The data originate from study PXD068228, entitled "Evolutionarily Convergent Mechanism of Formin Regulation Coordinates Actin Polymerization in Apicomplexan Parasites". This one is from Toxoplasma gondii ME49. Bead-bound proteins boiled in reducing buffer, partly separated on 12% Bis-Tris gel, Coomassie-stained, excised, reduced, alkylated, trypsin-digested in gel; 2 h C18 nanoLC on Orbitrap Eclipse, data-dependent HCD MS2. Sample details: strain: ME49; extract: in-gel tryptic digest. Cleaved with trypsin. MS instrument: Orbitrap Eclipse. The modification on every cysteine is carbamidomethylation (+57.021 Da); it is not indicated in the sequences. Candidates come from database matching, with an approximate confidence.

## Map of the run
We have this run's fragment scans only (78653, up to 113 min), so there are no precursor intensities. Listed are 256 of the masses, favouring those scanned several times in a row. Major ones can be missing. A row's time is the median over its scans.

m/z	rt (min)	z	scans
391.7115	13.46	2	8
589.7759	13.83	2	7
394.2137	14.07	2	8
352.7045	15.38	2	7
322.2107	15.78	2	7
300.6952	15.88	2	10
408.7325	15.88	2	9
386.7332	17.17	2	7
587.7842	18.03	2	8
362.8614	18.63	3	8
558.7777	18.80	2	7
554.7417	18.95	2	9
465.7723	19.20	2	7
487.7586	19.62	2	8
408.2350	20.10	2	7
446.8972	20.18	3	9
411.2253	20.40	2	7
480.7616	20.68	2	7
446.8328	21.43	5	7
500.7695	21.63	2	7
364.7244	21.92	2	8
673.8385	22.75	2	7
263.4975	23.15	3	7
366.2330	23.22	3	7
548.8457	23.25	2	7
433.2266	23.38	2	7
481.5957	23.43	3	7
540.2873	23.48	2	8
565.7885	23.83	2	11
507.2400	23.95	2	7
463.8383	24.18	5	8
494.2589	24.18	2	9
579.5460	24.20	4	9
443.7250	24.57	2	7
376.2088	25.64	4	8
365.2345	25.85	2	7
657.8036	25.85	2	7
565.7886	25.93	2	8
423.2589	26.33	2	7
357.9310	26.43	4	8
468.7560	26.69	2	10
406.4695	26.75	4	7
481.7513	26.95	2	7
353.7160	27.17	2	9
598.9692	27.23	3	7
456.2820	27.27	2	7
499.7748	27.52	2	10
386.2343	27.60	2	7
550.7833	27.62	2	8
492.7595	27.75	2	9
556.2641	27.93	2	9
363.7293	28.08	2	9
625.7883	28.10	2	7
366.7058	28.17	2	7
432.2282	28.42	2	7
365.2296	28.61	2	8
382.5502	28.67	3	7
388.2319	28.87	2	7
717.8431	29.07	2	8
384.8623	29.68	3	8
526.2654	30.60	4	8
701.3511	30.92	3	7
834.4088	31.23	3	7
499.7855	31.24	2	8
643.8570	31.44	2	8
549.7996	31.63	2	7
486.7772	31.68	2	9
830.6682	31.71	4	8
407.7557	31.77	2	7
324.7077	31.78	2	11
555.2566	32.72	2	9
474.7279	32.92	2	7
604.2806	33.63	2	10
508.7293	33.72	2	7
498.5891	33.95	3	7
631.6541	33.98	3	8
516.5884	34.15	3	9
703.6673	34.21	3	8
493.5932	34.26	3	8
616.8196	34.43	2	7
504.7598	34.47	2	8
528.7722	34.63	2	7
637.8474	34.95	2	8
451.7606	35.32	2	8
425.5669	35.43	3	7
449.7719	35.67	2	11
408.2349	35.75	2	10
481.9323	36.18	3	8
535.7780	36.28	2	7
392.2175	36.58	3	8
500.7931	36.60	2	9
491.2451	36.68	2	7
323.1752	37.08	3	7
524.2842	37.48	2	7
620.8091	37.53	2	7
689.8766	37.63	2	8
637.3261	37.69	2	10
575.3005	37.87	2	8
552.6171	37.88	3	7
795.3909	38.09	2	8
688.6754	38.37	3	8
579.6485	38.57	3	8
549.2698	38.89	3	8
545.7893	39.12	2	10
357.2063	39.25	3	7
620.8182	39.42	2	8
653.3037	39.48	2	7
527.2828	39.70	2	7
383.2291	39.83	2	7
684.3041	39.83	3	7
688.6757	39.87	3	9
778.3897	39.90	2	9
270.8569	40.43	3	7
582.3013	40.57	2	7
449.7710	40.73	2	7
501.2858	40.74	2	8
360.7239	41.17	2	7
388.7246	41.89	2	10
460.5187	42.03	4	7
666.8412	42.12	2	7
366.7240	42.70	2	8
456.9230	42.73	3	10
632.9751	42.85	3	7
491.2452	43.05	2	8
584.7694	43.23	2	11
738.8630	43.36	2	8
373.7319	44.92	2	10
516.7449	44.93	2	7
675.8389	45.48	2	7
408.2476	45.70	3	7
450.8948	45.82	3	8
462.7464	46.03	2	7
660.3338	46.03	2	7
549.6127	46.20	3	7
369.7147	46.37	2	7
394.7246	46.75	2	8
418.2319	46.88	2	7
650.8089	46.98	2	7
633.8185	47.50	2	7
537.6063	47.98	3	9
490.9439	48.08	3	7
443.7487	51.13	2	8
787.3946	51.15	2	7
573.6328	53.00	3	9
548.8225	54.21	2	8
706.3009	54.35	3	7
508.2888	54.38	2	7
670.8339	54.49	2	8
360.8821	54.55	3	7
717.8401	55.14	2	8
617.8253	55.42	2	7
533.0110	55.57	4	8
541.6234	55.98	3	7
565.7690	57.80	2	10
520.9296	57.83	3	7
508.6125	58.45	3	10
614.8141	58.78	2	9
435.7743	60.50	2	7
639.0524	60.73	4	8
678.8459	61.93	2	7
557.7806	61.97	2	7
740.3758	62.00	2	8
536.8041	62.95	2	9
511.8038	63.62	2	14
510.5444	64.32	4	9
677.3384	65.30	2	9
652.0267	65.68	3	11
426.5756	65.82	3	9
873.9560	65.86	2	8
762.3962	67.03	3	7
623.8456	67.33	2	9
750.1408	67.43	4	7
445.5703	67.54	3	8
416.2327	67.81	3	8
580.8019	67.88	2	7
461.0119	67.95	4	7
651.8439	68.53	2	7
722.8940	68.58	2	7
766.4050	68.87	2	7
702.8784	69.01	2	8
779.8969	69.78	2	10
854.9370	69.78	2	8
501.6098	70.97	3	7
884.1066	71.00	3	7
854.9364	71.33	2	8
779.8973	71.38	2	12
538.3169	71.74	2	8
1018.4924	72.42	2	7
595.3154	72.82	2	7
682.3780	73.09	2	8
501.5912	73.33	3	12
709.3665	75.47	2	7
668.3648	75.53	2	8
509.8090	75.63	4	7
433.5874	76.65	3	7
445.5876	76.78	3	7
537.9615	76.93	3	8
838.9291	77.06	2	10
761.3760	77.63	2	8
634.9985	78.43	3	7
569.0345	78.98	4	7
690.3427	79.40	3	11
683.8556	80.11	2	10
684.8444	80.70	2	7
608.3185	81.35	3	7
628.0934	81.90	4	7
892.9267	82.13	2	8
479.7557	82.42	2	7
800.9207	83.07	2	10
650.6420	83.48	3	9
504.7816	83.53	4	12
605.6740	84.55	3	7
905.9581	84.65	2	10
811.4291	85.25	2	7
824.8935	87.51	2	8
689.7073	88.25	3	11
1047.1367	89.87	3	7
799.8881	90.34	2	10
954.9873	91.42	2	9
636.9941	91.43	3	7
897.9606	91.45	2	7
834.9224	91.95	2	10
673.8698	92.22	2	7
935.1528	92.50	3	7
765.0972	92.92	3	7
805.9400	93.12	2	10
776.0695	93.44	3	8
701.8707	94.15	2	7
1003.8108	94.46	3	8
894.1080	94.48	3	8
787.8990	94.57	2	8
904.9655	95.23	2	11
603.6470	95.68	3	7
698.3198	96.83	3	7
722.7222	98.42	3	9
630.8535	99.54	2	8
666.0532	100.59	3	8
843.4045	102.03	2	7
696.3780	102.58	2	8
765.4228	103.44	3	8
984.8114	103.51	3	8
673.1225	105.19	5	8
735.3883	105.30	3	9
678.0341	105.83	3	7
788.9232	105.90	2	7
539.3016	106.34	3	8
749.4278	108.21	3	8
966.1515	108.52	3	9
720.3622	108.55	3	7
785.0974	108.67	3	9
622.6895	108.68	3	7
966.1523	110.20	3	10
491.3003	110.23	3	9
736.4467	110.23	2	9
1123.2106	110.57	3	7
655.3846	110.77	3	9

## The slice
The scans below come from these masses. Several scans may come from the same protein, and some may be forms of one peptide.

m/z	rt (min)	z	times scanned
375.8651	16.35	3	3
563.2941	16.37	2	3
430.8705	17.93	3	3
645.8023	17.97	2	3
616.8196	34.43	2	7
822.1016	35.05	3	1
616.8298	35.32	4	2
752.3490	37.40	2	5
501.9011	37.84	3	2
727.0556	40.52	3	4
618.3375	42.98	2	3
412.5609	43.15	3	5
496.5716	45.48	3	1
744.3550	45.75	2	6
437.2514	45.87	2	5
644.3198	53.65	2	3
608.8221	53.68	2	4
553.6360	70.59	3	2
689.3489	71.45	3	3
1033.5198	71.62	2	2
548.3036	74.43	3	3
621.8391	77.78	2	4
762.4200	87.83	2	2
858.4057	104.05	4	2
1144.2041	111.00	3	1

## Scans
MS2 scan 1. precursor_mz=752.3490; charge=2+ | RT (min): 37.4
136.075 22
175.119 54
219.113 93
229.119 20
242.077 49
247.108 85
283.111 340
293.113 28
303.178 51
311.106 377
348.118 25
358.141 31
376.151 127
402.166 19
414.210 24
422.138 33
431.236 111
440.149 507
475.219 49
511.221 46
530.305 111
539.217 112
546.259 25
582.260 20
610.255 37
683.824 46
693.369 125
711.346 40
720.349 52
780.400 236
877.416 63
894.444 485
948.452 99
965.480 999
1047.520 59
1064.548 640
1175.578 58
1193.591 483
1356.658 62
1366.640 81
Top hit: M[Oxidation]YEVANSYVQQR (99%)
Fragment assignments:
136.075 22 Imm-Y
175.119 54 y1
219.113 93 ?
229.119 20 int(EV)
242.077 49 ?
247.108 85 b2-64
283.111 340 a2
293.113 28 int(YE)
303.178 51 y2
311.106 377 b2
348.118 25 ?
358.141 31 ?
376.151 127 b3-64
402.166 19 ?
414.210 24 y3-17
422.138 33 b3-18
431.236 111 y3
440.149 507 b3
475.219 49 b4-64
511.221 46 a4
530.305 111 y4
539.217 112 b4
546.259 25 b5-64
582.260 20 a5
610.255 37 b5
683.824 46 ?
693.369 125 y5
711.346 40 ?
720.349 52 p-64(2+)
780.400 236 y6
877.416 63 y7-17
894.444 485 y7
948.452 99 y8-17
965.480 999 y8
1047.520 59 y9-17
1064.548 640 y9
1175.578 58 y10-18
1193.591 483 y10
1356.658 62 y11
1366.640 81 ?

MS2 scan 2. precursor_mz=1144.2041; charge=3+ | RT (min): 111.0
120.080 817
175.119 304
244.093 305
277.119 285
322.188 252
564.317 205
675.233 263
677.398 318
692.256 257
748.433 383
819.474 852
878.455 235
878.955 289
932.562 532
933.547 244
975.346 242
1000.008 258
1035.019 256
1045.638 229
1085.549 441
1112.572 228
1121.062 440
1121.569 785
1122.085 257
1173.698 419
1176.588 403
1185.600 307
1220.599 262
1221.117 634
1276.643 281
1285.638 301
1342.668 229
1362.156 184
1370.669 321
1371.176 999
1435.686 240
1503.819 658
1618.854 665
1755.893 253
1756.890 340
Top hit: GDFENEGNEAQATANQHNGSADQLLAAIEIFR (90%)
Fragment assignments:
120.080 817 Imm-F
175.119 304 y1
244.093 305 ?
277.119 285 ?
322.188 252 y2
564.317 205 y4
675.233 263 b6-17
677.398 318 y5
692.256 257 b6
748.433 383 y6
819.474 852 y7
878.455 235 ?
878.955 289 ?
932.562 532 y8
933.547 244 ?
975.346 242 ?
1000.008 258 ?
1035.019 256 ?
1045.638 229 y9
1085.549 441 ?
1112.572 228 ?
1121.062 440 ?
1121.569 785 ?
1122.085 257 ?
1173.698 419 y10
1176.588 403 ?
1185.600 307 ?
1220.599 262 ?
1221.117 634 ?
1276.643 281 ?
1285.638 301 ?
1342.668 229 ?
1362.156 184 ?
1370.669 321 ?
1371.176 999 ?
1435.686 240 ?
1503.819 658 y14
1618.854 665 ?
1755.893 253 ?
1756.890 340 ?

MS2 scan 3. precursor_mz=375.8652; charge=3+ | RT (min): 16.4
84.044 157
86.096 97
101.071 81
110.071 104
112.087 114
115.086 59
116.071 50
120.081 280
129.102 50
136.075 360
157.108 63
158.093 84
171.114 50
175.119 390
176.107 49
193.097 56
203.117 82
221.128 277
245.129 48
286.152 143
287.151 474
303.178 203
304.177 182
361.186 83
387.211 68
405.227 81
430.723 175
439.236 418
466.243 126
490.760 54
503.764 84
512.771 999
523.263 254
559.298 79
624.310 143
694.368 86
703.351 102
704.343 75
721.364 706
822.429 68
Top hit: TFRPTGYQR (99%)
Fragment assignments:
84.044 157 Imm-Q-17
86.096 97 ?
101.071 81 Imm-Q
110.071 104 ?
112.087 114 Imm-R-17
115.086 59 ?
116.071 50 ?
120.081 280 Imm-F
129.102 50 ?
136.075 360 Imm-Y
157.108 63 y1-18
158.093 84 y1-17
171.114 50 ?
175.119 390 y1
176.107 49 ?
193.097 56 ?
203.117 82 b3(2+)
221.128 277 a2
245.129 48 ?
286.152 143 y2-17
287.151 474 ?
303.178 203 y2
304.177 182 int(FR)
361.186 83 y6(2+)
387.211 68 b3-18
405.227 81 b3
430.723 175 y7-17(2+)
439.236 418 y7(2+)
466.243 126 y3
490.760 54 ?
503.764 84 y8-18(2+)
512.771 999 y8(2+)
523.263 254 y4
559.298 79 ?
624.310 143 y5
694.368 86 ?
703.351 102 y6-18
704.343 75 y6-17
721.364 706 y6
822.429 68 ?

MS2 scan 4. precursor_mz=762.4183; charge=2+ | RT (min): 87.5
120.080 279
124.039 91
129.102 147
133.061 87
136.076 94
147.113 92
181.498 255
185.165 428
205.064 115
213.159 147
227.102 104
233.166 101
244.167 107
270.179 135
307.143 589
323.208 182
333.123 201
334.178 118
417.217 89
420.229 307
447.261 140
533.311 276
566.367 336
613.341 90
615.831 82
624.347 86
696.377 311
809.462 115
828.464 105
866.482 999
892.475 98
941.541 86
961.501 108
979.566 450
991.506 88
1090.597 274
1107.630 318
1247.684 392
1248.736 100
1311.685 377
Top hit: LVGM[Oxidation]QLGLYLICK (99%)
Fragment assignments:
120.080 279 ?
124.039 91 ?
129.102 147 y1-18
133.061 87 ?
136.076 94 Imm-Y
147.113 92 y1
181.498 255 ?
185.165 428 a2
205.064 115 int(GM[Oxidation])
213.159 147 b2
227.102 104 ?
233.166 101 ?
244.167 107 ?
270.179 135 b3
307.143 589 y2
323.208 182 ?
333.123 201 int(GM[Oxidation]Q)
334.178 118 int(GLY)
417.217 89 b4
420.229 307 y3
447.261 140 int(LGLY)
533.311 276 y4
566.367 336 ?
613.341 90 ?
615.831 82 ?
624.347 86 ?
696.377 311 y5
809.462 115 y6
828.464 105 b8
866.482 999 y7
892.475 98 ?
941.541 86 ?
961.501 108 ?
979.566 450 y8
991.506 88 ?
1090.597 274 y9-17
1107.630 318 y9
1247.684 392 y11-64
1248.736 100 ?
1311.685 377 y11

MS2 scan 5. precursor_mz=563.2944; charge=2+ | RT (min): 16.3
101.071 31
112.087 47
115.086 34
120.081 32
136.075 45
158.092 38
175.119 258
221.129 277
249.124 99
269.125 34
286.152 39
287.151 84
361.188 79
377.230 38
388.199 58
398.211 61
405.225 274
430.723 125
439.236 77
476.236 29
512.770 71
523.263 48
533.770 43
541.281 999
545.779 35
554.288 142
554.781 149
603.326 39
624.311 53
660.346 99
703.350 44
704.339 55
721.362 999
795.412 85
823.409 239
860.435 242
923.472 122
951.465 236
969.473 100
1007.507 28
Same neutral mass as scan 3, in a different charge state and at about the same time. The peaks in common include scan 3's b3, y1, y4, y5, y6, y6(2+), y7(2+) and y8(2+).
Top hit: TFRPTGYQR (99%)
Fragment assignments:
101.071 31 Imm-Q
112.087 47 Imm-R-17
115.086 34 ?
120.081 32 Imm-F
136.075 45 Imm-Y
158.092 38 y1-17
175.119 258 y1
221.129 277 a2
249.124 99 b2
269.125 34 ?
286.152 39 y2-17
287.151 84 ?
361.188 79 y6(2+)
377.230 38 a3
388.199 58 b3-17
398.211 61 ?
405.225 274 b3
430.723 125 y7-17(2+)
439.236 77 y7(2+)
476.236 29 b8(2+)
512.770 71 y8(2+)
523.263 48 y4
533.770 43 ?
541.281 999 ?
545.779 35 ?
554.288 142 p-18(2+)
554.781 149 p-17(2+)
603.326 39 b5
624.311 53 y5
660.346 99 b6
703.350 44 y6-18
704.339 55 y6-17
721.362 999 y6
795.412 85 a7
823.409 239 b7
860.435 242 y7-17
923.472 122 a8
951.465 236 b8
969.473 100 ?
1007.507 28 y8-17

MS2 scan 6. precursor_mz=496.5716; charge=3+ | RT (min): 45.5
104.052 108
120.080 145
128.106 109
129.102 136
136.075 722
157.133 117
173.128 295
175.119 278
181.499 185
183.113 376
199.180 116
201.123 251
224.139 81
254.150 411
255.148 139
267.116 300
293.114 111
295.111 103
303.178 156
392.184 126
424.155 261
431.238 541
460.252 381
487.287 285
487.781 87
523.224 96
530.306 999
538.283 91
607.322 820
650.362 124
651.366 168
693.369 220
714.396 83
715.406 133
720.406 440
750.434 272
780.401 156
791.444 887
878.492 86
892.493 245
Compared with scan 1, the neutral mass is about 15.99 Da lighter. Shared peaks include that scan's y1, y2, y3, y4, y5 and y6. Moved by the same mass: that scan's b2 to 295.111, b3 to 424.155, b4 to 523.224.
Top hit: MYEVANSYVQQR (99%)
Fragment assignments:
104.052 108 Imm-M
120.080 145 ?
128.106 109 ?
129.102 136 ?
136.075 722 Imm-Y
157.133 117 ?
173.128 295 ?
175.119 278 y1
181.499 185 ?
183.113 376 ?
199.180 116 ?
201.123 251 ?
224.139 81 ?
254.150 411 ?
255.148 139 ?
267.116 300 a2
293.114 111 ?
295.111 103 b2
303.178 156 y2
392.184 126 int(YEV)
424.155 261 b3
431.238 541 y3
460.252 381 ?
487.287 285 ?
487.781 87 ?
523.224 96 b4
530.306 999 y4
538.283 91 ?
607.322 820 ?
650.362 124 ?
651.366 168 ?
693.369 220 y5
714.396 83 ?
715.406 133 ?
720.406 440 ?
750.434 272 ?
780.401 156 y6
791.444 887 ?
878.492 86 ?
892.493 245 ?
Probable second peptide in the scan: VTALFTSPR/2 at m/z 496.28, with b2 201.123, y4 460.252, y5 607.322, y6 720.406, y7 791.444, y8 892.493

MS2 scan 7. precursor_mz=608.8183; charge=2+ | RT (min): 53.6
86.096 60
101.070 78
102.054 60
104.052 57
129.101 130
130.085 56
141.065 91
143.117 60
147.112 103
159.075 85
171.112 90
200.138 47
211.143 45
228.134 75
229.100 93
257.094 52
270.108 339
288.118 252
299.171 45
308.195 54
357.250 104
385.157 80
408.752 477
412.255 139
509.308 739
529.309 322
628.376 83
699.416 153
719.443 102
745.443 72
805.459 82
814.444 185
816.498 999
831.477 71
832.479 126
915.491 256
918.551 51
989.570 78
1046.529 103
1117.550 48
Top hit: VAMTDAVPSGIR (90%)
Fragment assignments:
86.096 60 Imm-L/I
101.070 78 ?
102.054 60 ?
104.052 57 Imm-M
129.101 130 ?
130.085 56 ?
141.065 91 ?
143.117 60 a2
147.112 103 ?
159.075 85 ?
171.112 90 b2
200.138 47 ?
211.143 45 ?
228.134 75 ?
229.100 93 ?
257.094 52 ?
270.108 339 ?
288.118 252 ?
299.171 45 ?
308.195 54 ?
357.250 104 ?
385.157 80 ?
408.752 477 ?
412.255 139 ?
509.308 739 ?
529.309 322 y5
628.376 83 y6
699.416 153 y7
719.443 102 ?
745.443 72 ?
805.459 82 ?
814.444 185 y8
816.498 999 ?
831.477 71 ?
832.479 126 ?
915.491 256 y9
918.551 51 ?
989.570 78 ?
1046.529 103 y10
1117.550 48 y11
Probable second peptide in the scan: ASELPPIPPPAK/2 at m/z 608.85, with y1 147.112, b2 159.075, b3 288.118, y4 412.255, y5 509.308, y7 719.443, y8 816.498

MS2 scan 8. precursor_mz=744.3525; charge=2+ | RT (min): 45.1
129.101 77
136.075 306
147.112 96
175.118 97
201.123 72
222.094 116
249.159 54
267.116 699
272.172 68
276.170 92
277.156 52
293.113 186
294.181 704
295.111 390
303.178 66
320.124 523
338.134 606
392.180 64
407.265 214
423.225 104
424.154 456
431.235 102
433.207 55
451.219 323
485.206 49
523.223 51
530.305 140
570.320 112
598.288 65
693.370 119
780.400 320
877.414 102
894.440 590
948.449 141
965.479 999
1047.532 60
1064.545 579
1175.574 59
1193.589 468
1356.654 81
The same neutral mass as scan 6, at another charge and at about the same time. The peaks in common include that scan's b3, b4, y1, y2, y3, y4, y5 and y6.
Top hit: MYEVANSYVQQR (99%)
Fragment assignments:
129.101 77 ?
136.075 306 Imm-Y
147.112 96 ?
175.118 97 y1
201.123 72 ?
222.094 116 ?
249.159 54 ?
267.116 699 a2
272.172 68 ?
276.170 92 ?
277.156 52 ?
293.113 186 int(YE)
294.181 704 ?
295.111 390 b2
303.178 66 y2
320.124 523 ?
338.134 606 ?
392.180 64 int(YEV)
407.265 214 ?
423.225 104 ?
424.154 456 b3
431.235 102 y3
433.207 55 ?
451.219 323 ?
485.206 49 ?
523.223 51 b4
530.305 140 y4
570.320 112 ?
598.288 65 ?
693.370 119 y5
780.400 320 y6
877.414 102 y7-17
894.440 590 y7
948.449 141 y8-17
965.479 999 y8
1047.532 60 ?
1064.545 579 y9
1175.574 59 y10-18
1193.589 468 y10
1356.654 81 y11

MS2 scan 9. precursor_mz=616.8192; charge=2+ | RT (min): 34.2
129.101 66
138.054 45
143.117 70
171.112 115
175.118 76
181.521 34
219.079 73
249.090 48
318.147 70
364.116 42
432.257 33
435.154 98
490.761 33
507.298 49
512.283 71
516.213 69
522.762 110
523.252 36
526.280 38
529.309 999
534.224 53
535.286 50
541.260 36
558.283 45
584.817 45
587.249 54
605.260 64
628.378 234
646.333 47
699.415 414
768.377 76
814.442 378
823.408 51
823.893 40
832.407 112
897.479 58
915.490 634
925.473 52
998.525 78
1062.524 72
Compared with scan 7, this peptide measures about 16.00 Da heavier. The peaks in common include scan 7's b2, y5, y6, y7, y8 and y9. Shifted by that mass: that scan's y10 to 1062.524.
Top hit: VAM[Oxidation]TDAVPSGIR (99%)
Fragment assignments:
129.101 66 ?
138.054 45 ?
143.117 70 a2
171.112 115 b2
175.118 76 y1
181.521 34 ?
219.079 73 int(AM[Oxidation])
249.090 48 int(M[Oxidation]T)
318.147 70 b3
364.116 42 int(M[Oxidation]TD)
432.257 33 y4
435.154 98 int(AM[Oxidation]TD)
490.761 33 ?
507.298 49 ?
512.283 71 y5-17
516.213 69 b5-18
522.762 110 y10-18(2+)
523.252 36 y10-17(2+)
526.280 38 ?
529.309 999 y5
534.224 53 b5
535.286 50 ?
541.260 36 b6-64
558.283 45 y11-18(2+)
584.817 45 p-64(2+)
587.249 54 b6-18
605.260 64 b6
628.378 234 y6
646.333 47 ?
699.415 414 y7
768.377 76 ?
814.442 378 y8
823.408 51 ?
823.893 40 ?
832.407 112 ?
897.479 58 y9-18
915.490 634 y9
925.473 52 ?
998.525 78 y10-64
1062.524 72 y10

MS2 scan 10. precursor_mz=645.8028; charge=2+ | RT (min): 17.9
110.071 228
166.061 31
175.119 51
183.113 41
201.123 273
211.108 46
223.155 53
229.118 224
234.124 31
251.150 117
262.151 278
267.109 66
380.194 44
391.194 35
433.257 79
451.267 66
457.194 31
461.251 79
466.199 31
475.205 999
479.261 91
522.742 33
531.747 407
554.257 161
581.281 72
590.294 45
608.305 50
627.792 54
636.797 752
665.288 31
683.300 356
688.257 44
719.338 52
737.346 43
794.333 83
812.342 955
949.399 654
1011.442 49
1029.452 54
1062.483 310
Top hit: EVLHEEYESR (99%)
Fragment assignments:
110.071 228 Imm-H
166.061 31 ?
175.119 51 y1
183.113 41 ?
201.123 273 a2
211.108 46 b2-18
223.155 53 int(LH-28)
229.118 224 b2
234.124 31 ?
251.150 117 int(LH)
262.151 278 y2
267.109 66 int(HE)
380.194 44 int(LHE)
391.194 35 y3
433.257 79 ?
451.267 66 a4
457.194 31 ?
461.251 79 b4-18
466.199 31 y7-18(2+)
475.205 999 y7(2+)
479.261 91 b4
522.742 33 y8-18(2+)
531.747 407 y8(2+)
554.257 161 y4
581.281 72 y9(2+)
590.294 45 b5-18
608.305 50 b5
627.792 54 ?
636.797 752 p-18(2+)
665.288 31 y5-18
683.300 356 y5
688.257 44 ?
719.338 52 b6-18
737.346 43 b6
794.333 83 y6-18
812.342 955 y6
949.399 654 y7
1011.442 49 b8-18
1029.452 54 b8
1062.483 310 y8

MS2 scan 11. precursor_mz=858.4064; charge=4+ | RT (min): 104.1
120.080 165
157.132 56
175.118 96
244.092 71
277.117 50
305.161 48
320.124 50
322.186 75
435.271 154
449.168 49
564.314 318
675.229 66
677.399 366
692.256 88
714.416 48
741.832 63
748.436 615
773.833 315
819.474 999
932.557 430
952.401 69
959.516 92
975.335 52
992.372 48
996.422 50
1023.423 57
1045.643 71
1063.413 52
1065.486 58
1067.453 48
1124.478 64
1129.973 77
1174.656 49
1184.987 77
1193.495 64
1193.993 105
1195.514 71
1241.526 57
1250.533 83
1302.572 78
Same neutral mass as scan 2, at another charge, but 7 min earlier. Shared peaks include scan 2's y1, y2, y4, y5, y6, y7, y8 and y9.
Top hit: GDFENEGNEAQATANQHNGSADQLLAAIEIFR (90%)
Fragment assignments:
120.080 165 Imm-F
157.132 56 ?
175.118 96 y1
244.092 71 int(EN)
277.117 50 int(FE)
305.161 48 y2-17
320.124 50 b3
322.186 75 y2
435.271 154 y3
449.168 49 b4
564.314 318 y4
675.229 66 b6-17
677.399 366 y5
692.256 88 b6
714.416 48 ?
741.832 63 ?
748.436 615 y6
773.833 315 ?
819.474 999 y7
932.557 430 y8
952.401 69 ?
959.516 92 ?
975.335 52 b9-17
992.372 48 b9
996.422 50 ?
1023.423 57 ?
1045.643 71 y9
1063.413 52 ?
1065.486 58 ?
1067.453 48 ?
1124.478 64 ?
1129.973 77 ?
1174.656 49 ?
1184.987 77 ?
1193.495 64 b23(2+)
1193.993 105 b23(2+) isotope
1195.514 71 ?
1241.526 57 b24-17(2+)
1250.533 83 ?
1302.572 78 ?

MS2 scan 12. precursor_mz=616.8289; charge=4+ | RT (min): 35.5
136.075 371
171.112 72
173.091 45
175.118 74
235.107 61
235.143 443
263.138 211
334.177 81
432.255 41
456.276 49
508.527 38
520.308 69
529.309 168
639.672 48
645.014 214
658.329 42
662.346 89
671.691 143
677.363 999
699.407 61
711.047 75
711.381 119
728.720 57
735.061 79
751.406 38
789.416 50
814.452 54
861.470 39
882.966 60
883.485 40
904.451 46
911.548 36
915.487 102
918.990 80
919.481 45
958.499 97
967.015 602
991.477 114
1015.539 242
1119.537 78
Top hit: VYATPPAPRPVPVQSNQTEKER (99%)
Fragment assignments:
136.075 371 Imm-Y
171.112 72 ?
173.091 45 int(AT)
175.118 74 y1
235.107 61 int(YA)
235.143 443 a2
263.138 211 b2
334.177 81 b3
432.255 41 y3
456.276 49 ?
508.527 38 ?
520.308 69 ?
529.309 168 ?
639.672 48 ?
645.014 214 y17(3+)
658.329 42 y11(2+)
662.346 89 y5
671.691 143 ?
677.363 999 y18(3+)
699.407 61 ?
711.047 75 y19(3+)
711.381 119 y19(3+) isotope
728.720 57 ?
735.061 79 ?
751.406 38 ?
789.416 50 ?
814.452 54 ?
861.470 39 ?
882.966 60 y15(2+)
883.485 40 ?
904.451 46 y7
911.548 36 ?
915.487 102 ?
918.990 80 ?
919.481 45 ?
958.499 97 y17-17(2+)
967.015 602 y17(2+)
991.477 114 y8
1015.539 242 y18(2+)
1119.537 78 y9

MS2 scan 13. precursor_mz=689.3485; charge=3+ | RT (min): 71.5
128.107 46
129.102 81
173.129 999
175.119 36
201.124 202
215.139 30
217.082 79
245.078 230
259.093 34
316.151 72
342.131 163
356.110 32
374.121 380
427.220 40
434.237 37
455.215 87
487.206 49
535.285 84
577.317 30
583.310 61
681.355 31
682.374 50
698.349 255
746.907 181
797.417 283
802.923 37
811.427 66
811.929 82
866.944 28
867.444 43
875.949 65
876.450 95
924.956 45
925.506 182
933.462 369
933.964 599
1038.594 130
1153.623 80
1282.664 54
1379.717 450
Top hit: TVDEELPEDLKVYTASTR (99%)
Fragment assignments:
128.107 46 ?
129.102 81 ?
173.129 999 a2
175.119 36 y1
201.124 202 b2
215.139 30 ?
217.082 79 int(DE-28)
245.078 230 int(DE)
259.093 34 int(EE)
316.151 72 b3
342.131 163 int(PED)
356.110 32 int(DEE-18)
374.121 380 int(DEE)
427.220 40 ?
434.237 37 y4
455.215 87 int(LPED)
487.206 49 int(DEEL)
535.285 84 y5
577.317 30 y10(2+)
583.310 61 int(PEDLK)
681.355 31 y12-18(2+)
682.374 50 int(PEDLKV)
698.349 255 y6
746.907 181 y13(2+)
797.417 283 y7
802.923 37 ?
811.427 66 y14(2+)
811.929 82 y14(2+) isotope
866.944 28 y15-18(2+)
867.444 43 y15-17(2+)
875.949 65 y15(2+)
876.450 95 y15(2+) isotope
924.956 45 y16-17(2+)
925.506 182 y8
933.462 369 y16(2+)
933.964 599 y16(2+) isotope
1038.594 130 y9
1153.623 80 y10
1282.664 54 y11
1379.717 450 y12

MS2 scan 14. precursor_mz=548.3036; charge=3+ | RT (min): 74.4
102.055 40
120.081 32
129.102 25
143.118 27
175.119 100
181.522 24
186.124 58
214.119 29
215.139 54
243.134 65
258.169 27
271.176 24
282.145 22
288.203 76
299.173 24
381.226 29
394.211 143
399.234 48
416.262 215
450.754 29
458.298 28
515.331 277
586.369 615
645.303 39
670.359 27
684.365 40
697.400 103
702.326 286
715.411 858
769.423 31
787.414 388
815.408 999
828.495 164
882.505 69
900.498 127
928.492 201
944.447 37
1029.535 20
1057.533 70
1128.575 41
Top hit: MLRDEGLIEAVQLR (99%)
Fragment assignments:
102.055 40 Imm-E
120.081 32 ?
129.102 25 ?
143.118 27 ?
175.119 100 y1
181.522 24 ?
186.124 58 ?
214.119 29 ?
215.139 54 int(IE-28)
243.134 65 int(IE)
258.169 27 y4(2+)
271.176 24 y2-17
282.145 22 ?
288.203 76 y2
299.173 24 int(AVQ)
381.226 29 ?
394.211 143 ?
399.234 48 y3-17
416.262 215 y3
450.754 29 ?
458.298 28 ?
515.331 277 y4
586.369 615 y5
645.303 39 b5
670.359 27 ?
684.365 40 ?
697.400 103 y6-18
702.326 286 b6
715.411 858 y6
769.423 31 ?
787.414 388 a7
815.408 999 b7
828.495 164 y7
882.505 69 ?
900.498 127 a8
928.492 201 b8
944.447 37 ?
1029.535 20 a9
1057.533 70 b9
1128.575 41 b10

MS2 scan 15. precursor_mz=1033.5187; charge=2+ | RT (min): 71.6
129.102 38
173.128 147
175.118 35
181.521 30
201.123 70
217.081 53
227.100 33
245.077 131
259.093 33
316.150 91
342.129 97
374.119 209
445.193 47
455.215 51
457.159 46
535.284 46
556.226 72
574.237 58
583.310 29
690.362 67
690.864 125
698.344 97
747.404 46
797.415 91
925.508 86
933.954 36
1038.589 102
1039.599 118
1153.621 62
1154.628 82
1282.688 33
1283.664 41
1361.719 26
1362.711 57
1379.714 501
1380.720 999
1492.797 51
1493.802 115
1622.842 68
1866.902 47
The same neutral mass as scan 13, in a different charge state and at about the same time. The peaks in common include that scan's y1, y5, y6, y7, y8, y9, y10 and y12.
Top hit: TVDEELPEDLKVYTASTR (99%)
Fragment assignments:
129.102 38 ?
173.128 147 a2
175.118 35 y1
181.521 30 ?
201.123 70 b2
217.081 53 int(DE-28)
227.100 33 int(PE)
245.077 131 int(DE)
259.093 33 int(EE)
316.150 91 b3
342.129 97 int(PED)
374.119 209 int(DEE)
445.193 47 b4
455.215 51 int(LPED)
457.159 46 ?
535.284 46 y5
556.226 72 b5-18
574.237 58 b5
583.310 29 int(PEDLK)
690.362 67 y12(2+)
690.864 125 ?
698.344 97 y6
747.404 46 ?
797.415 91 y7
925.508 86 y8
933.954 36 ?
1038.589 102 y9
1039.599 118 y9 isotope
1153.621 62 y10
1154.628 82 y10 isotope
1282.688 33 ?
1283.664 41 ?
1361.719 26 y12-18
1362.711 57 ?
1379.714 501 y12
1380.720 999 ?
1492.797 51 y13
1493.802 115 ?
1622.842 68 ?
1866.902 47 ?

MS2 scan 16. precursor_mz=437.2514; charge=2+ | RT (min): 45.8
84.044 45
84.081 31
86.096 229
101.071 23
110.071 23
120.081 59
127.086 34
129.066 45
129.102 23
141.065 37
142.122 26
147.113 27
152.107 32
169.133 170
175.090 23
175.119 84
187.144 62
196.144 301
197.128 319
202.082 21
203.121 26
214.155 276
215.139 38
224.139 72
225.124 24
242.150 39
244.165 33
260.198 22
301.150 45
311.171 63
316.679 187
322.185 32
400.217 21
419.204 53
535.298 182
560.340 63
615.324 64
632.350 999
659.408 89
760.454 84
Top hit: QLPVNFR (99%)
Fragment assignments:
84.044 45 Imm-Q-17
84.081 31 ?
86.096 229 Imm-L/I
101.071 23 a1
110.071 23 ?
120.081 59 Imm-F
127.086 34 ?
129.066 45 ?
129.102 23 ?
141.065 37 ?
142.122 26 ?
147.113 27 ?
152.107 32 ?
169.133 170 int(PV-28)
175.090 23 ?
175.119 84 y1
187.144 62 ?
196.144 301 ?
197.128 319 int(PV)
202.082 21 ?
203.121 26 ?
214.155 276 a2
215.139 38 ?
224.139 72 b2-18
225.124 24 b2-17
242.150 39 b2
244.165 33 ?
260.198 22 ?
301.150 45 ?
311.171 63 int(PVN)
316.679 187 y5(2+)
322.185 32 y2
400.217 21 ?
419.204 53 y3-17
535.298 182 y4
560.340 63 ?
615.324 64 y5-17
632.350 999 y5
659.408 89 ?
760.454 84 ?

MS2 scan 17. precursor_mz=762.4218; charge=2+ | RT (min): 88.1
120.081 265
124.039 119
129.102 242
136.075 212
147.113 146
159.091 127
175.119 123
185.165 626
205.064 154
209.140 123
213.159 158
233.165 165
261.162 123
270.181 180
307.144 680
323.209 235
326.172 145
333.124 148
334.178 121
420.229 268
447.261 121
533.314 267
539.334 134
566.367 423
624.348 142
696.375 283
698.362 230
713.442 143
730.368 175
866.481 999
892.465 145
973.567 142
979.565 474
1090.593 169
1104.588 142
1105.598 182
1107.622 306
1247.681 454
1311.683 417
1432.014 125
Same precursor as scan 4. Recurring here: scan 4's y2, y3, y4, y5, y7, y8, y9 and y11.
Top hit: LVGM[Oxidation]QLGLYLICK (99%)
Fragment assignments:
120.081 265 ?
124.039 119 ?
129.102 242 y1-18
136.075 212 Imm-Y
147.113 146 y1
159.091 127 ?
175.119 123 ?
185.165 626 a2
205.064 154 int(GM[Oxidation])
209.140 123 ?
213.159 158 b2
233.165 165 ?
261.162 123 ?
270.181 180 b3
307.144 680 y2
323.209 235 ?
326.172 145 ?
333.124 148 int(GM[Oxidation]Q)
334.178 121 int(GLY)
420.229 268 y3
447.261 121 int(LGLY)
533.314 267 y4
539.334 134 ?
566.367 423 ?
624.348 142 ?
696.375 283 y5
698.362 230 b7-17
713.442 143 ?
730.368 175 ?
866.481 999 y7
892.465 145 ?
973.567 142 ?
979.565 474 y8
1090.593 169 y9-17
1104.588 142 ?
1105.598 182 ?
1107.622 306 y9
1247.681 454 y11-64
1311.683 417 y11
1432.014 125 ?

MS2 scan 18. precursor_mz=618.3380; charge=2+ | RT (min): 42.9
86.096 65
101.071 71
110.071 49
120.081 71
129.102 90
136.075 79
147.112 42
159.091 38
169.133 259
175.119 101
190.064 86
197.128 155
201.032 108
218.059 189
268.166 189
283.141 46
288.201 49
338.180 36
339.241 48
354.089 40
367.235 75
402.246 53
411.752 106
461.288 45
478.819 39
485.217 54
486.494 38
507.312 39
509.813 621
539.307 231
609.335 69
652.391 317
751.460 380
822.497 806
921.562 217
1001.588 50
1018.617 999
Top hit: GCPVAVLHNLR (99%)
Fragment assignments:
86.096 65 Imm-L/I
101.071 71 ?
110.071 49 Imm-H
120.081 71 ?
129.102 90 ?
136.075 79 ?
147.112 42 ?
159.091 38 ?
169.133 259 int(PV-28)
175.119 101 y1
190.064 86 a2
197.128 155 int(PV)
201.032 108 ?
218.059 189 b2
268.166 189 int(PVA)
283.141 46 ?
288.201 49 y2
338.180 36 ?
339.241 48 ?
354.089 40 ?
367.235 75 int(PVAV)
402.246 53 y3
411.752 106 y7(2+)
461.288 45 y8(2+)
478.819 39 ?
485.217 54 b5
486.494 38 ?
507.312 39 ?
509.813 621 y9(2+)
539.307 231 y4
609.335 69 p-18(2+)
652.391 317 y5
751.460 380 y6
822.497 806 y7
921.562 217 y8
1001.588 50 y9-17
1018.617 999 y9

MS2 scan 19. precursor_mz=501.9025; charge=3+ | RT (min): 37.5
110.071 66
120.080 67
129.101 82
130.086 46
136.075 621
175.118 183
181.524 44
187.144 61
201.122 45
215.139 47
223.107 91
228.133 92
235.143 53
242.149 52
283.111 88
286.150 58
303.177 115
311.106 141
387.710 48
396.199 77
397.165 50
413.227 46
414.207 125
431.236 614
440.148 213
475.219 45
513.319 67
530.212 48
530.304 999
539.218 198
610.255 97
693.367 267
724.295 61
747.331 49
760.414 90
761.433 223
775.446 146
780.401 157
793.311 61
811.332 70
Same neutral mass as scan 1, at another charge and at about the same time. Recurring here: that scan's b4, b5, y1, y2, y3, y4, y5 and y6.
Top hit: M[Oxidation]YEVANSYVQQR (99%)
Fragment assignments:
110.071 66 ?
120.080 67 ?
129.101 82 ?
130.086 46 ?
136.075 621 Imm-Y
175.118 183 y1
181.524 44 ?
187.144 61 ?
201.122 45 ?
215.139 47 ?
223.107 91 ?
228.133 92 int(VQ)
235.143 53 ?
242.149 52 ?
283.111 88 a2
286.150 58 y2-17
303.177 115 y2
311.106 141 b2
387.710 48 ?
396.199 77 ?
397.165 50 ?
413.227 46 y3-18
414.207 125 y3-17
431.236 614 y3
440.148 213 b3
475.219 45 b4-64
513.319 67 ?
530.212 48 ?
530.304 999 y4
539.218 198 b4
610.255 97 b5
693.367 267 y5
724.295 61 b6
747.331 49 b7-64
760.414 90 ?
761.433 223 ?
775.446 146 ?
780.401 157 y6
793.311 61 b7-18
811.332 70 b7

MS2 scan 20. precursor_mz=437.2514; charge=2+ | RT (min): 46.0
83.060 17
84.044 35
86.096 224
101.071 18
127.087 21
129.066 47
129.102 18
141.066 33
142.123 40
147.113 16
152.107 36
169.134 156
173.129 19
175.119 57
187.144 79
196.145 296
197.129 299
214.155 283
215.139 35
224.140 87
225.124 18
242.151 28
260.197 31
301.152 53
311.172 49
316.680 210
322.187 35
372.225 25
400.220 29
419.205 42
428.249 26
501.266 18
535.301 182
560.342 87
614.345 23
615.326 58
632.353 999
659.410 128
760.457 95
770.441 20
Same precursor as scan 16 and at about the same time. Shared peaks include scan 16's b2, y1, y2, y4, y5 and y5(2+).
Top hit: QLPVNFR (99%)
Fragment assignments:
83.060 17 ?
84.044 35 Imm-Q-17
86.096 224 Imm-L/I
101.071 18 a1
127.087 21 ?
129.066 47 ?
129.102 18 ?
141.066 33 ?
142.123 40 ?
147.113 16 ?
152.107 36 ?
169.134 156 int(PV-28)
173.129 19 ?
175.119 57 y1
187.144 79 ?
196.145 296 ?
197.129 299 int(PV)
214.155 283 a2
215.139 35 ?
224.140 87 b2-18
225.124 18 b2-17
242.151 28 b2
260.197 31 ?
301.152 53 ?
311.172 49 int(PVN)
316.680 210 y5(2+)
322.187 35 y2
372.225 25 ?
400.220 29 ?
419.205 42 y3-17
428.249 26 p-18(2+)
501.266 18 ?
535.301 182 y4
560.342 87 ?
614.345 23 ?
615.326 58 y5-17
632.353 999 y5
659.410 128 ?
760.457 95 ?
770.441 20 ?

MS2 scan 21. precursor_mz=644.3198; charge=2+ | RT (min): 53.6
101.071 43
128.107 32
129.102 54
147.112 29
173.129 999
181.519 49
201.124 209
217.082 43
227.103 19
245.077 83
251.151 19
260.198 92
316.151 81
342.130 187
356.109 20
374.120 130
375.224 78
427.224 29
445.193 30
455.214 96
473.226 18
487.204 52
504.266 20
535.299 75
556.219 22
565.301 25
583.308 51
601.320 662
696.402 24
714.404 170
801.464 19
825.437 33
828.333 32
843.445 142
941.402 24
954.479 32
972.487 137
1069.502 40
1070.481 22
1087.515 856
Against scan 15, this peptide measures about 778.40 Da lighter. Shared peaks include that scan's b2, b3 and b4. Moved by the same mass: that scan's y8 to 147.112 (y1 here), y9 to 260.198 (y2 here), y10 to 375.224 (y3 here), y12 to 601.320 (y5 here), y13 to 714.404 (y6 here).
Top hit: TVDEELPEDLK (99%)
Fragment assignments:
101.071 43 ?
128.107 32 ?
129.102 54 y1-18
147.112 29 y1
173.129 999 a2
181.519 49 ?
201.124 209 b2
217.082 43 int(DE-28)
227.103 19 int(PE)
245.077 83 int(DE)
251.151 19 ?
260.198 92 y2
316.151 81 b3
342.130 187 int(PED)
356.109 20 int(DEE-18)
374.120 130 int(DEE)
375.224 78 y3
427.224 29 ?
445.193 30 b4
455.214 96 int(LPED)
473.226 18 ?
487.204 52 int(DEEL)
504.266 20 y4
535.299 75 ?
556.219 22 b5-18
565.301 25 ?
583.308 51 y5-18
601.320 662 y5
696.402 24 ?
714.404 170 y6
801.464 19 ?
825.437 33 y7-18
828.333 32 ?
843.445 142 y7
941.402 24 ?
954.479 32 y8-18
972.487 137 y8
1069.502 40 y9-18
1070.481 22 y9-17
1087.515 856 y9

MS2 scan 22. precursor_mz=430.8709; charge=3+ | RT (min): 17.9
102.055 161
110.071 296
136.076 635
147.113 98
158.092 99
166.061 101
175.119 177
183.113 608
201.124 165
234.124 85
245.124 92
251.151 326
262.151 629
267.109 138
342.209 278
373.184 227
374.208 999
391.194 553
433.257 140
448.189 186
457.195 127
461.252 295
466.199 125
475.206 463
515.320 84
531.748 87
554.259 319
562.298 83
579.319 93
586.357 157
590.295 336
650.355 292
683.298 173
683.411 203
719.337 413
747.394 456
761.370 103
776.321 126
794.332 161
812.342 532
Same neutral mass as scan 10, in a different charge state and at about the same time. Shared peaks include that scan's y1, y2, y3, y4, y5, y6, y7(2+) and y8(2+).
Top hit: EVLHEEYESR (99%)
Fragment assignments:
102.055 161 a1
110.071 296 Imm-H
136.076 635 Imm-Y
147.113 98 ?
158.092 99 y1-17
166.061 101 ?
175.119 177 y1
183.113 608 ?
201.124 165 a2
234.124 85 ?
245.124 92 y2-17
251.151 326 int(LH)
262.151 629 y2
267.109 138 int(HE)
342.209 278 ?
373.184 227 y3-18
374.208 999 ?
391.194 553 y3
433.257 140 ?
448.189 186 ?
457.195 127 ?
461.252 295 b4-18
466.199 125 y7-18(2+)
475.206 463 y7(2+)
515.320 84 ?
531.748 87 y8(2+)
554.259 319 y4
562.298 83 ?
579.319 93 ?
586.357 157 ?
590.295 336 b5-18
650.355 292 ?
683.298 173 y5
683.411 203 ?
719.337 413 b6-18
747.394 456 ?
761.370 103 ?
776.321 126 ?
794.332 161 y6-18
812.342 532 y6

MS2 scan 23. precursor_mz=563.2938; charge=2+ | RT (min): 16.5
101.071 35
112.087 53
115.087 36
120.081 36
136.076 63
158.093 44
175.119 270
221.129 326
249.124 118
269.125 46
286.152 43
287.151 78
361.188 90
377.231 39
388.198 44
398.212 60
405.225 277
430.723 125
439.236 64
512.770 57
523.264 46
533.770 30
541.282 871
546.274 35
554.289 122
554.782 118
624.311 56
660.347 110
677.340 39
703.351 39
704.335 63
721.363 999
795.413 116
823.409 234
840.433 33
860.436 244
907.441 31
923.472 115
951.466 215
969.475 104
The same neutral mass as scan 3, in a different charge state and at about the same time. The peaks in common include scan 3's b3, y1, y4, y5, y6, y6(2+), y7(2+) and y8(2+).
Top hit: TFRPTGYQR (99%)
Fragment assignments:
101.071 35 Imm-Q
112.087 53 Imm-R-17
115.087 36 ?
120.081 36 Imm-F
136.076 63 Imm-Y
158.093 44 y1-17
175.119 270 y1
221.129 326 a2
249.124 118 b2
269.125 46 ?
286.152 43 y2-17
287.151 78 ?
361.188 90 y6(2+)
377.231 39 a3
388.198 44 b3-17
398.212 60 ?
405.225 277 b3
430.723 125 y7-17(2+)
439.236 64 y7(2+)
512.770 57 y8(2+)
523.264 46 y4
533.770 30 ?
541.282 871 ?
546.274 35 ?
554.289 122 p-18(2+)
554.782 118 p-17(2+)
624.311 56 y5
660.347 110 b6
677.340 39 ?
703.351 39 y6-18
704.335 63 y6-17
721.363 999 y6
795.413 116 a7
823.409 234 b7
840.433 33 ?
860.436 244 y7-17
907.441 31 ?
923.472 115 a8
951.466 215 b8
969.475 104 ?

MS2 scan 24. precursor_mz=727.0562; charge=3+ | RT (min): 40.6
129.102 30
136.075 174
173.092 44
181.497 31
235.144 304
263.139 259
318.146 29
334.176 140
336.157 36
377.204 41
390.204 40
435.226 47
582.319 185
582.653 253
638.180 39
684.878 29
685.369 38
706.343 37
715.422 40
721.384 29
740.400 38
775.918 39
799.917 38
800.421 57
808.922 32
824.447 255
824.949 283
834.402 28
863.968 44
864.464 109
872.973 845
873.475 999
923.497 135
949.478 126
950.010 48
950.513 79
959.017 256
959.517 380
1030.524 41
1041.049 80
Relative to scan 12, the neutral mass is about 285.14 Da lighter. Recurring here: scan 12's b2 and b3. Shifted by that mass, divided by the ion's charge: scan 12's y5 to 377.204 (y3 here), y8 to 706.343 (y6 here), y9 to 834.402 (y7 here), y15(2+) to 740.400 (y13(2+) here), y17(2+) to 824.447 (y15(2+) here).
Top hit: VYATPPAPRPVPVQSNQTEK (99%)
Fragment assignments:
129.102 30 y1-18
136.075 174 Imm-Y
173.092 44 int(AT)
181.497 31 ?
235.144 304 a2
263.139 259 b2
318.146 29 int(YAT-18)
334.176 140 b3
336.157 36 int(YAT)
377.204 41 y3
390.204 40 ?
435.226 47 b4
582.319 185 ?
582.653 253 ?
638.180 39 ?
684.878 29 ?
685.369 38 ?
706.343 37 y6
715.422 40 ?
721.384 29 p-17(3+)
740.400 38 y13(2+)
775.918 39 y14(2+)
799.917 38 ?
800.421 57 ?
808.922 32 ?
824.447 255 y15(2+)
824.949 283 y15(2+) isotope
834.402 28 y7
863.968 44 y16-18(2+)
864.464 109 y16-17(2+)
872.973 845 y16(2+)
873.475 999 y16(2+) isotope
923.497 135 y17(2+)
949.478 126 ?
950.010 48 y18-18(2+)
950.513 79 y18-17(2+)
959.017 256 y18(2+)
959.517 380 y18(2+) isotope
1030.524 41 y9
1041.049 80 ?

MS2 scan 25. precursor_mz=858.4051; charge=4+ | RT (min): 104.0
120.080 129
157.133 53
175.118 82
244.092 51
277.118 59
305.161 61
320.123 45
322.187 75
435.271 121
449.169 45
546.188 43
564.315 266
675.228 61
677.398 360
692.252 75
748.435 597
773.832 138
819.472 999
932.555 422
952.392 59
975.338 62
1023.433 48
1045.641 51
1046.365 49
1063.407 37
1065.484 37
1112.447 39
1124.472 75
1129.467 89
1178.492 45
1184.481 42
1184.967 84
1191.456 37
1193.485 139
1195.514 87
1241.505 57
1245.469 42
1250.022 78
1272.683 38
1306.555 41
The same neutral mass as scan 2, in a different charge state, but 7 min earlier. The peaks in common include that scan's y1, y2, y4, y5, y6, y7, y8 and y9.
Top hit: GDFENEGNEAQATANQHNGSADQLLAAIEIFR (90%)
Fragment assignments:
120.080 129 Imm-F
157.133 53 ?
175.118 82 y1
244.092 51 int(EN)
277.118 59 int(FE)
305.161 61 y2-17
320.123 45 b3
322.187 75 y2
435.271 121 y3
449.169 45 b4
546.188 43 b5-17
564.315 266 y4
675.228 61 b6-17
677.398 360 y5
692.252 75 b6
748.435 597 y6
773.832 138 ?
819.472 999 y7
932.555 422 y8
952.392 59 ?
975.338 62 b9-17
1023.433 48 ?
1045.641 51 y9
1046.365 49 b10-17
1063.407 37 ?
1065.484 37 ?
1112.447 39 ?
1124.472 75 ?
1129.467 89 ?
1178.492 45 ?
1184.481 42 b23-18(2+)
1184.967 84 b23-17(2+)
1191.456 37 b11
1193.485 139 b23(2+)
1195.514 87 ?
1241.505 57 b24-17(2+)
1245.469 42 b12-17
1250.022 78 b24(2+)
1272.683 38 ?
1306.555 41 b25(2+)

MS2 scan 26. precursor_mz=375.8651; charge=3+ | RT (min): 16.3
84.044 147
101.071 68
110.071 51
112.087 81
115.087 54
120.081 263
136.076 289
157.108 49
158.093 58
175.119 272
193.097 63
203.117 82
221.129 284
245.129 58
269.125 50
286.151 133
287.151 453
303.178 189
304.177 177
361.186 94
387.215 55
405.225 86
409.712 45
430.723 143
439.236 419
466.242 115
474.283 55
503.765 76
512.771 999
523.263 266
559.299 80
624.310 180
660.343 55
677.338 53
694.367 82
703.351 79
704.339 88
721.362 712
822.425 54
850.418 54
Same precursor as scan 3 and at about the same time. The peaks in common include scan 3's y2, y3, y4, y5, y6, y6(2+), y7(2+) and y8(2+).
Top hit: TFRPTGYQR (99%)
Fragment assignments:
84.044 147 Imm-Q-17
101.071 68 Imm-Q
110.071 51 ?
112.087 81 Imm-R-17
115.087 54 ?
120.081 263 Imm-F
136.076 289 Imm-Y
157.108 49 y1-18
158.093 58 y1-17
175.119 272 y1
193.097 63 ?
203.117 82 b3(2+)
221.129 284 a2
245.129 58 ?
269.125 50 ?
286.151 133 y2-17
287.151 453 ?
303.178 189 y2
304.177 177 int(FR)
361.186 94 y6(2+)
387.215 55 b3-18
405.225 86 b3
409.712 45 ?
430.723 143 y7-17(2+)
439.236 419 y7(2+)
466.242 115 y3
474.283 55 ?
503.765 76 y8-18(2+)
512.771 999 y8(2+)
523.263 266 y4
559.299 80 ?
624.310 180 y5
660.343 55 b6
677.338 53 ?
694.367 82 ?
703.351 79 y6-18
704.339 88 y6-17
721.362 712 y6
822.425 54 ?
850.418 54 ?

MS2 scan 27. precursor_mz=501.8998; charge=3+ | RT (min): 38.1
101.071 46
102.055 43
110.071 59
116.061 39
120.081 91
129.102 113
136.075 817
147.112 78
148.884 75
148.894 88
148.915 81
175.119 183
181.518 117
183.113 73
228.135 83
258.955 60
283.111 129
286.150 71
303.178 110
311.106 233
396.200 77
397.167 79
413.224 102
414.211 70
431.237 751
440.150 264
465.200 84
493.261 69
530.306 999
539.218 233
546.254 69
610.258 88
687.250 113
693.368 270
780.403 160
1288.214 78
Same neutral mass as scan 1, at another charge. Shared peaks include that scan's b4, b5, y1, y2, y3, y4, y5 and y6.
Top hit: M[Oxidation]YEVANSYVQQR (99%)
Fragment assignments:
101.071 46 Imm-Q
102.055 43 Imm-E
110.071 59 ?
116.061 39 ?
120.081 91 ?
129.102 113 ?
136.075 817 Imm-Y
147.112 78 ?
148.884 75 ?
148.894 88 ?
148.915 81 ?
175.119 183 y1
181.518 117 ?
183.113 73 ?
228.135 83 int(VQ)
258.955 60 ?
283.111 129 a2
286.150 71 y2-17
303.178 110 y2
311.106 233 b2
396.200 77 ?
397.167 79 ?
413.224 102 y3-18
414.211 70 y3-17
431.237 751 y3
440.150 264 b3
465.200 84 ?
493.261 69 ?
530.306 999 y4
539.218 233 b4
546.254 69 b5-64
610.258 88 b5
687.250 113 ?
693.368 270 y5
780.403 160 y6
1288.214 78 ?

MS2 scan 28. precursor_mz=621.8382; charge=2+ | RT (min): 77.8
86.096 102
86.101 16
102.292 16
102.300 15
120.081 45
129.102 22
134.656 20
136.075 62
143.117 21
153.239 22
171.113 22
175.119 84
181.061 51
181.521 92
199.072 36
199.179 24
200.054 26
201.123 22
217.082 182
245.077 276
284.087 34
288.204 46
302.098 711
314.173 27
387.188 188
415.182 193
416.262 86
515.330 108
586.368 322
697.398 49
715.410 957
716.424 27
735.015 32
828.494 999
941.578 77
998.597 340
Against scan 14, the neutral mass is about 400.23 Da lighter. Recurring here: scan 14's y1, y2, y3, y4, y5, y6 and y7. Moved by the same mass: that scan's b5 to 245.077 (b2 here), b6 to 302.098 (b3 here), b7 to 415.182 (b4 here).
Top hit: DEGLIEAVQLR (99%)
Fragment assignments:
86.096 102 Imm-L/I
86.101 16 ?
102.292 16 ?
102.300 15 ?
120.081 45 ?
129.102 22 ?
134.656 20 ?
136.075 62 ?
143.117 21 int(GL-28)
153.239 22 ?
171.113 22 int(GL)
175.119 84 y1
181.061 51 ?
181.521 92 ?
199.072 36 ?
199.179 24 ?
200.054 26 ?
201.123 22 ?
217.082 182 a2
245.077 276 b2
284.087 34 b3-18
288.204 46 y2
302.098 711 b3
314.173 27 int(IEA)
387.188 188 a4
415.182 193 b4
416.262 86 y3
515.330 108 y4
586.368 322 y5
697.398 49 y6-18
715.410 957 y6
716.424 27 ?
735.015 32 ?
828.494 999 y7
941.578 77 y8
998.597 340 y9

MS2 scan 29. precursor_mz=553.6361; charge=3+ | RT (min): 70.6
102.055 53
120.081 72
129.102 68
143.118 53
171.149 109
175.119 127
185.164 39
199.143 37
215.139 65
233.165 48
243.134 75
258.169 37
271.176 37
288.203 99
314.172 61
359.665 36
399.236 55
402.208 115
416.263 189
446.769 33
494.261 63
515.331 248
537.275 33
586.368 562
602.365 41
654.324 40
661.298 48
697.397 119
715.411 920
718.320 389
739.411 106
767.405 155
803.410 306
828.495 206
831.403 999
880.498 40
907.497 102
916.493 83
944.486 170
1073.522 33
Against scan 14, this peptide measures about 16.00 Da heavier. Recurring here: scan 14's y1, y2, y3, y4, y4(2+), y5, y6 and y7. Moved by the same mass: scan 14's b5 to 661.298, b6 to 718.320, b7 to 831.403, b8 to 944.486, b9 to 1073.522.
Top hit: M[Oxidation]LRDEGLIEAVQLR (99%)
Fragment assignments:
102.055 53 Imm-E
120.081 72 ?
129.102 68 ?
143.118 53 ?
171.149 109 ?
175.119 127 y1
185.164 39 ?
199.143 37 ?
215.139 65 int(IE-28)
233.165 48 ?
243.134 75 int(IE)
258.169 37 y4(2+)
271.176 37 y2-17
288.203 99 y2
314.172 61 int(IEA)
359.665 36 b6(2+)
399.236 55 y3-17
402.208 115 ?
416.263 189 y3
446.769 33 ?
494.261 63 ?
515.331 248 y4
537.275 33 ?
586.368 562 y5
602.365 41 ?
654.324 40 b6-64
661.298 48 b5
697.397 119 y6-18
715.411 920 y6
718.320 389 b6
739.411 106 ?
767.405 155 b7-64
803.410 306 a7
828.495 206 y7
831.403 999 b7
880.498 40 ?
907.497 102 ?
916.493 83 a8
944.486 170 b8
1073.522 33 b9

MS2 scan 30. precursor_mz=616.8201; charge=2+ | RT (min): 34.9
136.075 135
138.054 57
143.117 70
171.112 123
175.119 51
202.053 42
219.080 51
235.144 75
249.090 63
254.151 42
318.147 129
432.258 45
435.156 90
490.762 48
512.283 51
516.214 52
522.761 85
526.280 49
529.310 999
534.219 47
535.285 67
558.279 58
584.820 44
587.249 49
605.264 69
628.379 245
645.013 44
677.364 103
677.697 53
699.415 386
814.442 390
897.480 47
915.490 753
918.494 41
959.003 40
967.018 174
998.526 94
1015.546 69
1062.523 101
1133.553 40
The same precursor as scan 9. Recurring here: that scan's y1, y4, y5, y6, y7, y8, y9 and y10.
Top hit: VAM[Oxidation]TDAVPSGIR (99%)
Fragment assignments:
136.075 135 ?
138.054 57 ?
143.117 70 a2
171.112 123 b2
175.119 51 y1
202.053 42 ?
219.080 51 int(AM[Oxidation])
235.144 75 ?
249.090 63 int(M[Oxidation]T)
254.151 42 b3-64
318.147 129 b3
432.258 45 y4
435.156 90 int(AM[Oxidation]TD)
490.762 48 ?
512.283 51 y5-17
516.214 52 b5-18
522.761 85 y10-18(2+)
526.280 49 ?
529.310 999 y5
534.219 47 b5
535.285 67 ?
558.279 58 y11-18(2+)
584.820 44 p-64(2+)
587.249 49 b6-18
605.264 69 b6
628.379 245 y6
645.013 44 ?
677.364 103 ?
677.697 53 ?
699.415 386 y7
814.442 390 y8
897.480 47 y9-18
915.490 753 y9
918.494 41 ?
959.003 40 ?
967.018 174 ?
998.526 94 y10-64
1015.546 69 ?
1062.523 101 y10
1133.553 40 y11

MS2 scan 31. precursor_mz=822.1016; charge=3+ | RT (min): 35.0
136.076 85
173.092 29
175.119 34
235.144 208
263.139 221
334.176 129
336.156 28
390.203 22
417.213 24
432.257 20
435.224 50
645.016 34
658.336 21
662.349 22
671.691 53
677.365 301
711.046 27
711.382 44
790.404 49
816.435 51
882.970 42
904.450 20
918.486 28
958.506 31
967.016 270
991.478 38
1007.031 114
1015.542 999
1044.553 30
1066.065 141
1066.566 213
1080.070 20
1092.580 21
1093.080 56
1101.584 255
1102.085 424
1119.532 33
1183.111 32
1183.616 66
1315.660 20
The same neutral mass as scan 12, in a different charge state. Recurring here: scan 12's y7, y8, y9, y11(2+), y15(2+), y17(2+), y18(2+) and y19(3+).
Top hit: VYATPPAPRPVPVQSNQTEKER (99%)
Fragment assignments:
136.076 85 Imm-Y
173.092 29 int(AT)
175.119 34 y1
235.144 208 a2
263.139 221 b2
334.176 129 b3
336.156 28 int(YAT)
390.203 22 ?
417.213 24 b4-18
432.257 20 y3
435.224 50 b4
645.016 34 ?
658.336 21 y11(2+)
662.349 22 y5
671.691 53 ?
677.365 301 ?
711.046 27 y19(3+)
711.382 44 y19(3+) isotope
790.404 49 y6
816.435 51 p-17(3+)
882.970 42 y15(2+)
904.450 20 y7
918.486 28 y16(2+)
958.506 31 y17-17(2+)
967.016 270 y17(2+)
991.478 38 y8
1007.031 114 y18-17(2+)
1015.542 999 y18(2+)
1044.553 30 ?
1066.065 141 y19(2+)
1066.566 213 y19(2+) isotope
1080.070 20 ?
1092.580 21 y20-18(2+)
1093.080 56 y20-17(2+)
1101.584 255 y20(2+)
1102.085 424 y20(2+) isotope
1119.532 33 y9
1183.111 32 y21(2+)
1183.616 66 y21(2+) isotope
1315.660 20 y11

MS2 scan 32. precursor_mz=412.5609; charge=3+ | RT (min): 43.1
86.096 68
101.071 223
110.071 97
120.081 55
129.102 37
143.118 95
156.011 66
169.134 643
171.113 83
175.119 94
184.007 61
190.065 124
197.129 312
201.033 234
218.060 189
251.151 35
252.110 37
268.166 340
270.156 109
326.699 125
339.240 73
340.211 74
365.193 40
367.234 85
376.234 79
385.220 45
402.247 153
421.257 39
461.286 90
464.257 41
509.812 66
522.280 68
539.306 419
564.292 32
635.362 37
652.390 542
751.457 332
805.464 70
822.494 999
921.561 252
The same neutral mass as scan 18, at another charge and at about the same time. The peaks in common include scan 18's y3, y4, y5, y6, y7, y8, y8(2+) and y9(2+).
Top hit: GCPVAVLHNLR (99%)
Fragment assignments:
86.096 68 Imm-L/I
101.071 223 ?
110.071 97 Imm-H
120.081 55 ?
129.102 37 ?
143.118 95 int(VA-28)
156.011 66 ?
169.134 643 int(PV-28)
171.113 83 int(VA)
175.119 94 y1
184.007 61 ?
190.065 124 a2
197.129 312 int(PV)
201.033 234 ?
218.060 189 b2
251.151 35 int(LH)
252.110 37 int(HN)
268.166 340 int(PVA)
270.156 109 y4(2+)
326.699 125 y5(2+)
339.240 73 ?
340.211 74 y9(3+)
365.193 40 int(LHN)
367.234 85 int(PVAV)
376.234 79 y6(2+)
385.220 45 y3-17
402.247 153 y3
421.257 39 int(AVLH)
461.286 90 y8(2+)
464.257 41 ?
509.812 66 y9(2+)
522.280 68 y4-17
539.306 419 y4
564.292 32 ?
635.362 37 y5-17
652.390 542 y5
751.457 332 y6
805.464 70 y7-17
822.494 999 y7
921.561 252 y8

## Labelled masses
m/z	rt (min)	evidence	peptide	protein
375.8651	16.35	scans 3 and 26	TFRPTGYQR	RON2
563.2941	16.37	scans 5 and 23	TFRPTGYQR	RON2
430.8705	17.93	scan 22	EVLHEEYESR	RON2
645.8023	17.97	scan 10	EVLHEEYESR	RON2
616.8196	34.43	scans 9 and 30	VAM[Oxidation]TDAVPSGIR	RON2
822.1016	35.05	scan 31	VYATPPAPRPVPVQSNQTEKER	RON2
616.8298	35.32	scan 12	VYATPPAPRPVPVQSNQTEKER	RON2
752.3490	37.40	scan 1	M[Oxidation]YEVANSYVQQR	RON2
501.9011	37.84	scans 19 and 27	M[Oxidation]YEVANSYVQQR	RON2
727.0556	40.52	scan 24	VYATPPAPRPVPVQSNQTEK	RON2
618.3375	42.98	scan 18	GCPVAVLHNLR	RON2
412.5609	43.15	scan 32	GCPVAVLHNLR	RON2
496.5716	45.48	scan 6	MYEVANSYVQQR	RON2
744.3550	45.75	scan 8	MYEVANSYVQQR	RON2
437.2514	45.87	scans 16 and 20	QLPVNFR	RON2
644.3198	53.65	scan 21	TVDEELPEDLK	RON2
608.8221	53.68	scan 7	VAMTDAVPSGIR	RON2
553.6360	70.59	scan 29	M[Oxidation]LRDEGLIEAVQLR	RON2
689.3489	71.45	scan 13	TVDEELPEDLKVYTASTR	RON2
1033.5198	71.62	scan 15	TVDEELPEDLKVYTASTR	RON2
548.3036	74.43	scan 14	MLRDEGLIEAVQLR	RON2
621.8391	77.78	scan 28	DEGLIEAVQLR	RON2
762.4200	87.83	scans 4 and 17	LVGM[Oxidation]QLGLYLICK	RON2
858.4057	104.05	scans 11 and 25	GDFENEGNEAQATANQHNGSADQLLAAIEIFR	RON2
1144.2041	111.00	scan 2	GDFENEGNEAQATANQHNGSADQLLAAIEIFR	RON2

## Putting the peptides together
- Scans 1, 2, 3, 4, 5, 6, 7, 8, 9, 10, 11, 12, 13, 14, 15, 16, 17, 18, 19, 20, 21, 22, 23, 24, 25, 26, 27, 28, 29, 30, 31 and 32: 14 peptides of Rhoptry neck protein 2 (RON2, B6KV60). These scans cover residues 65-73, 78-95, 171-184, 189-216, 222-233, 279-312, 319-331 and 368-399 of its 1479 residues.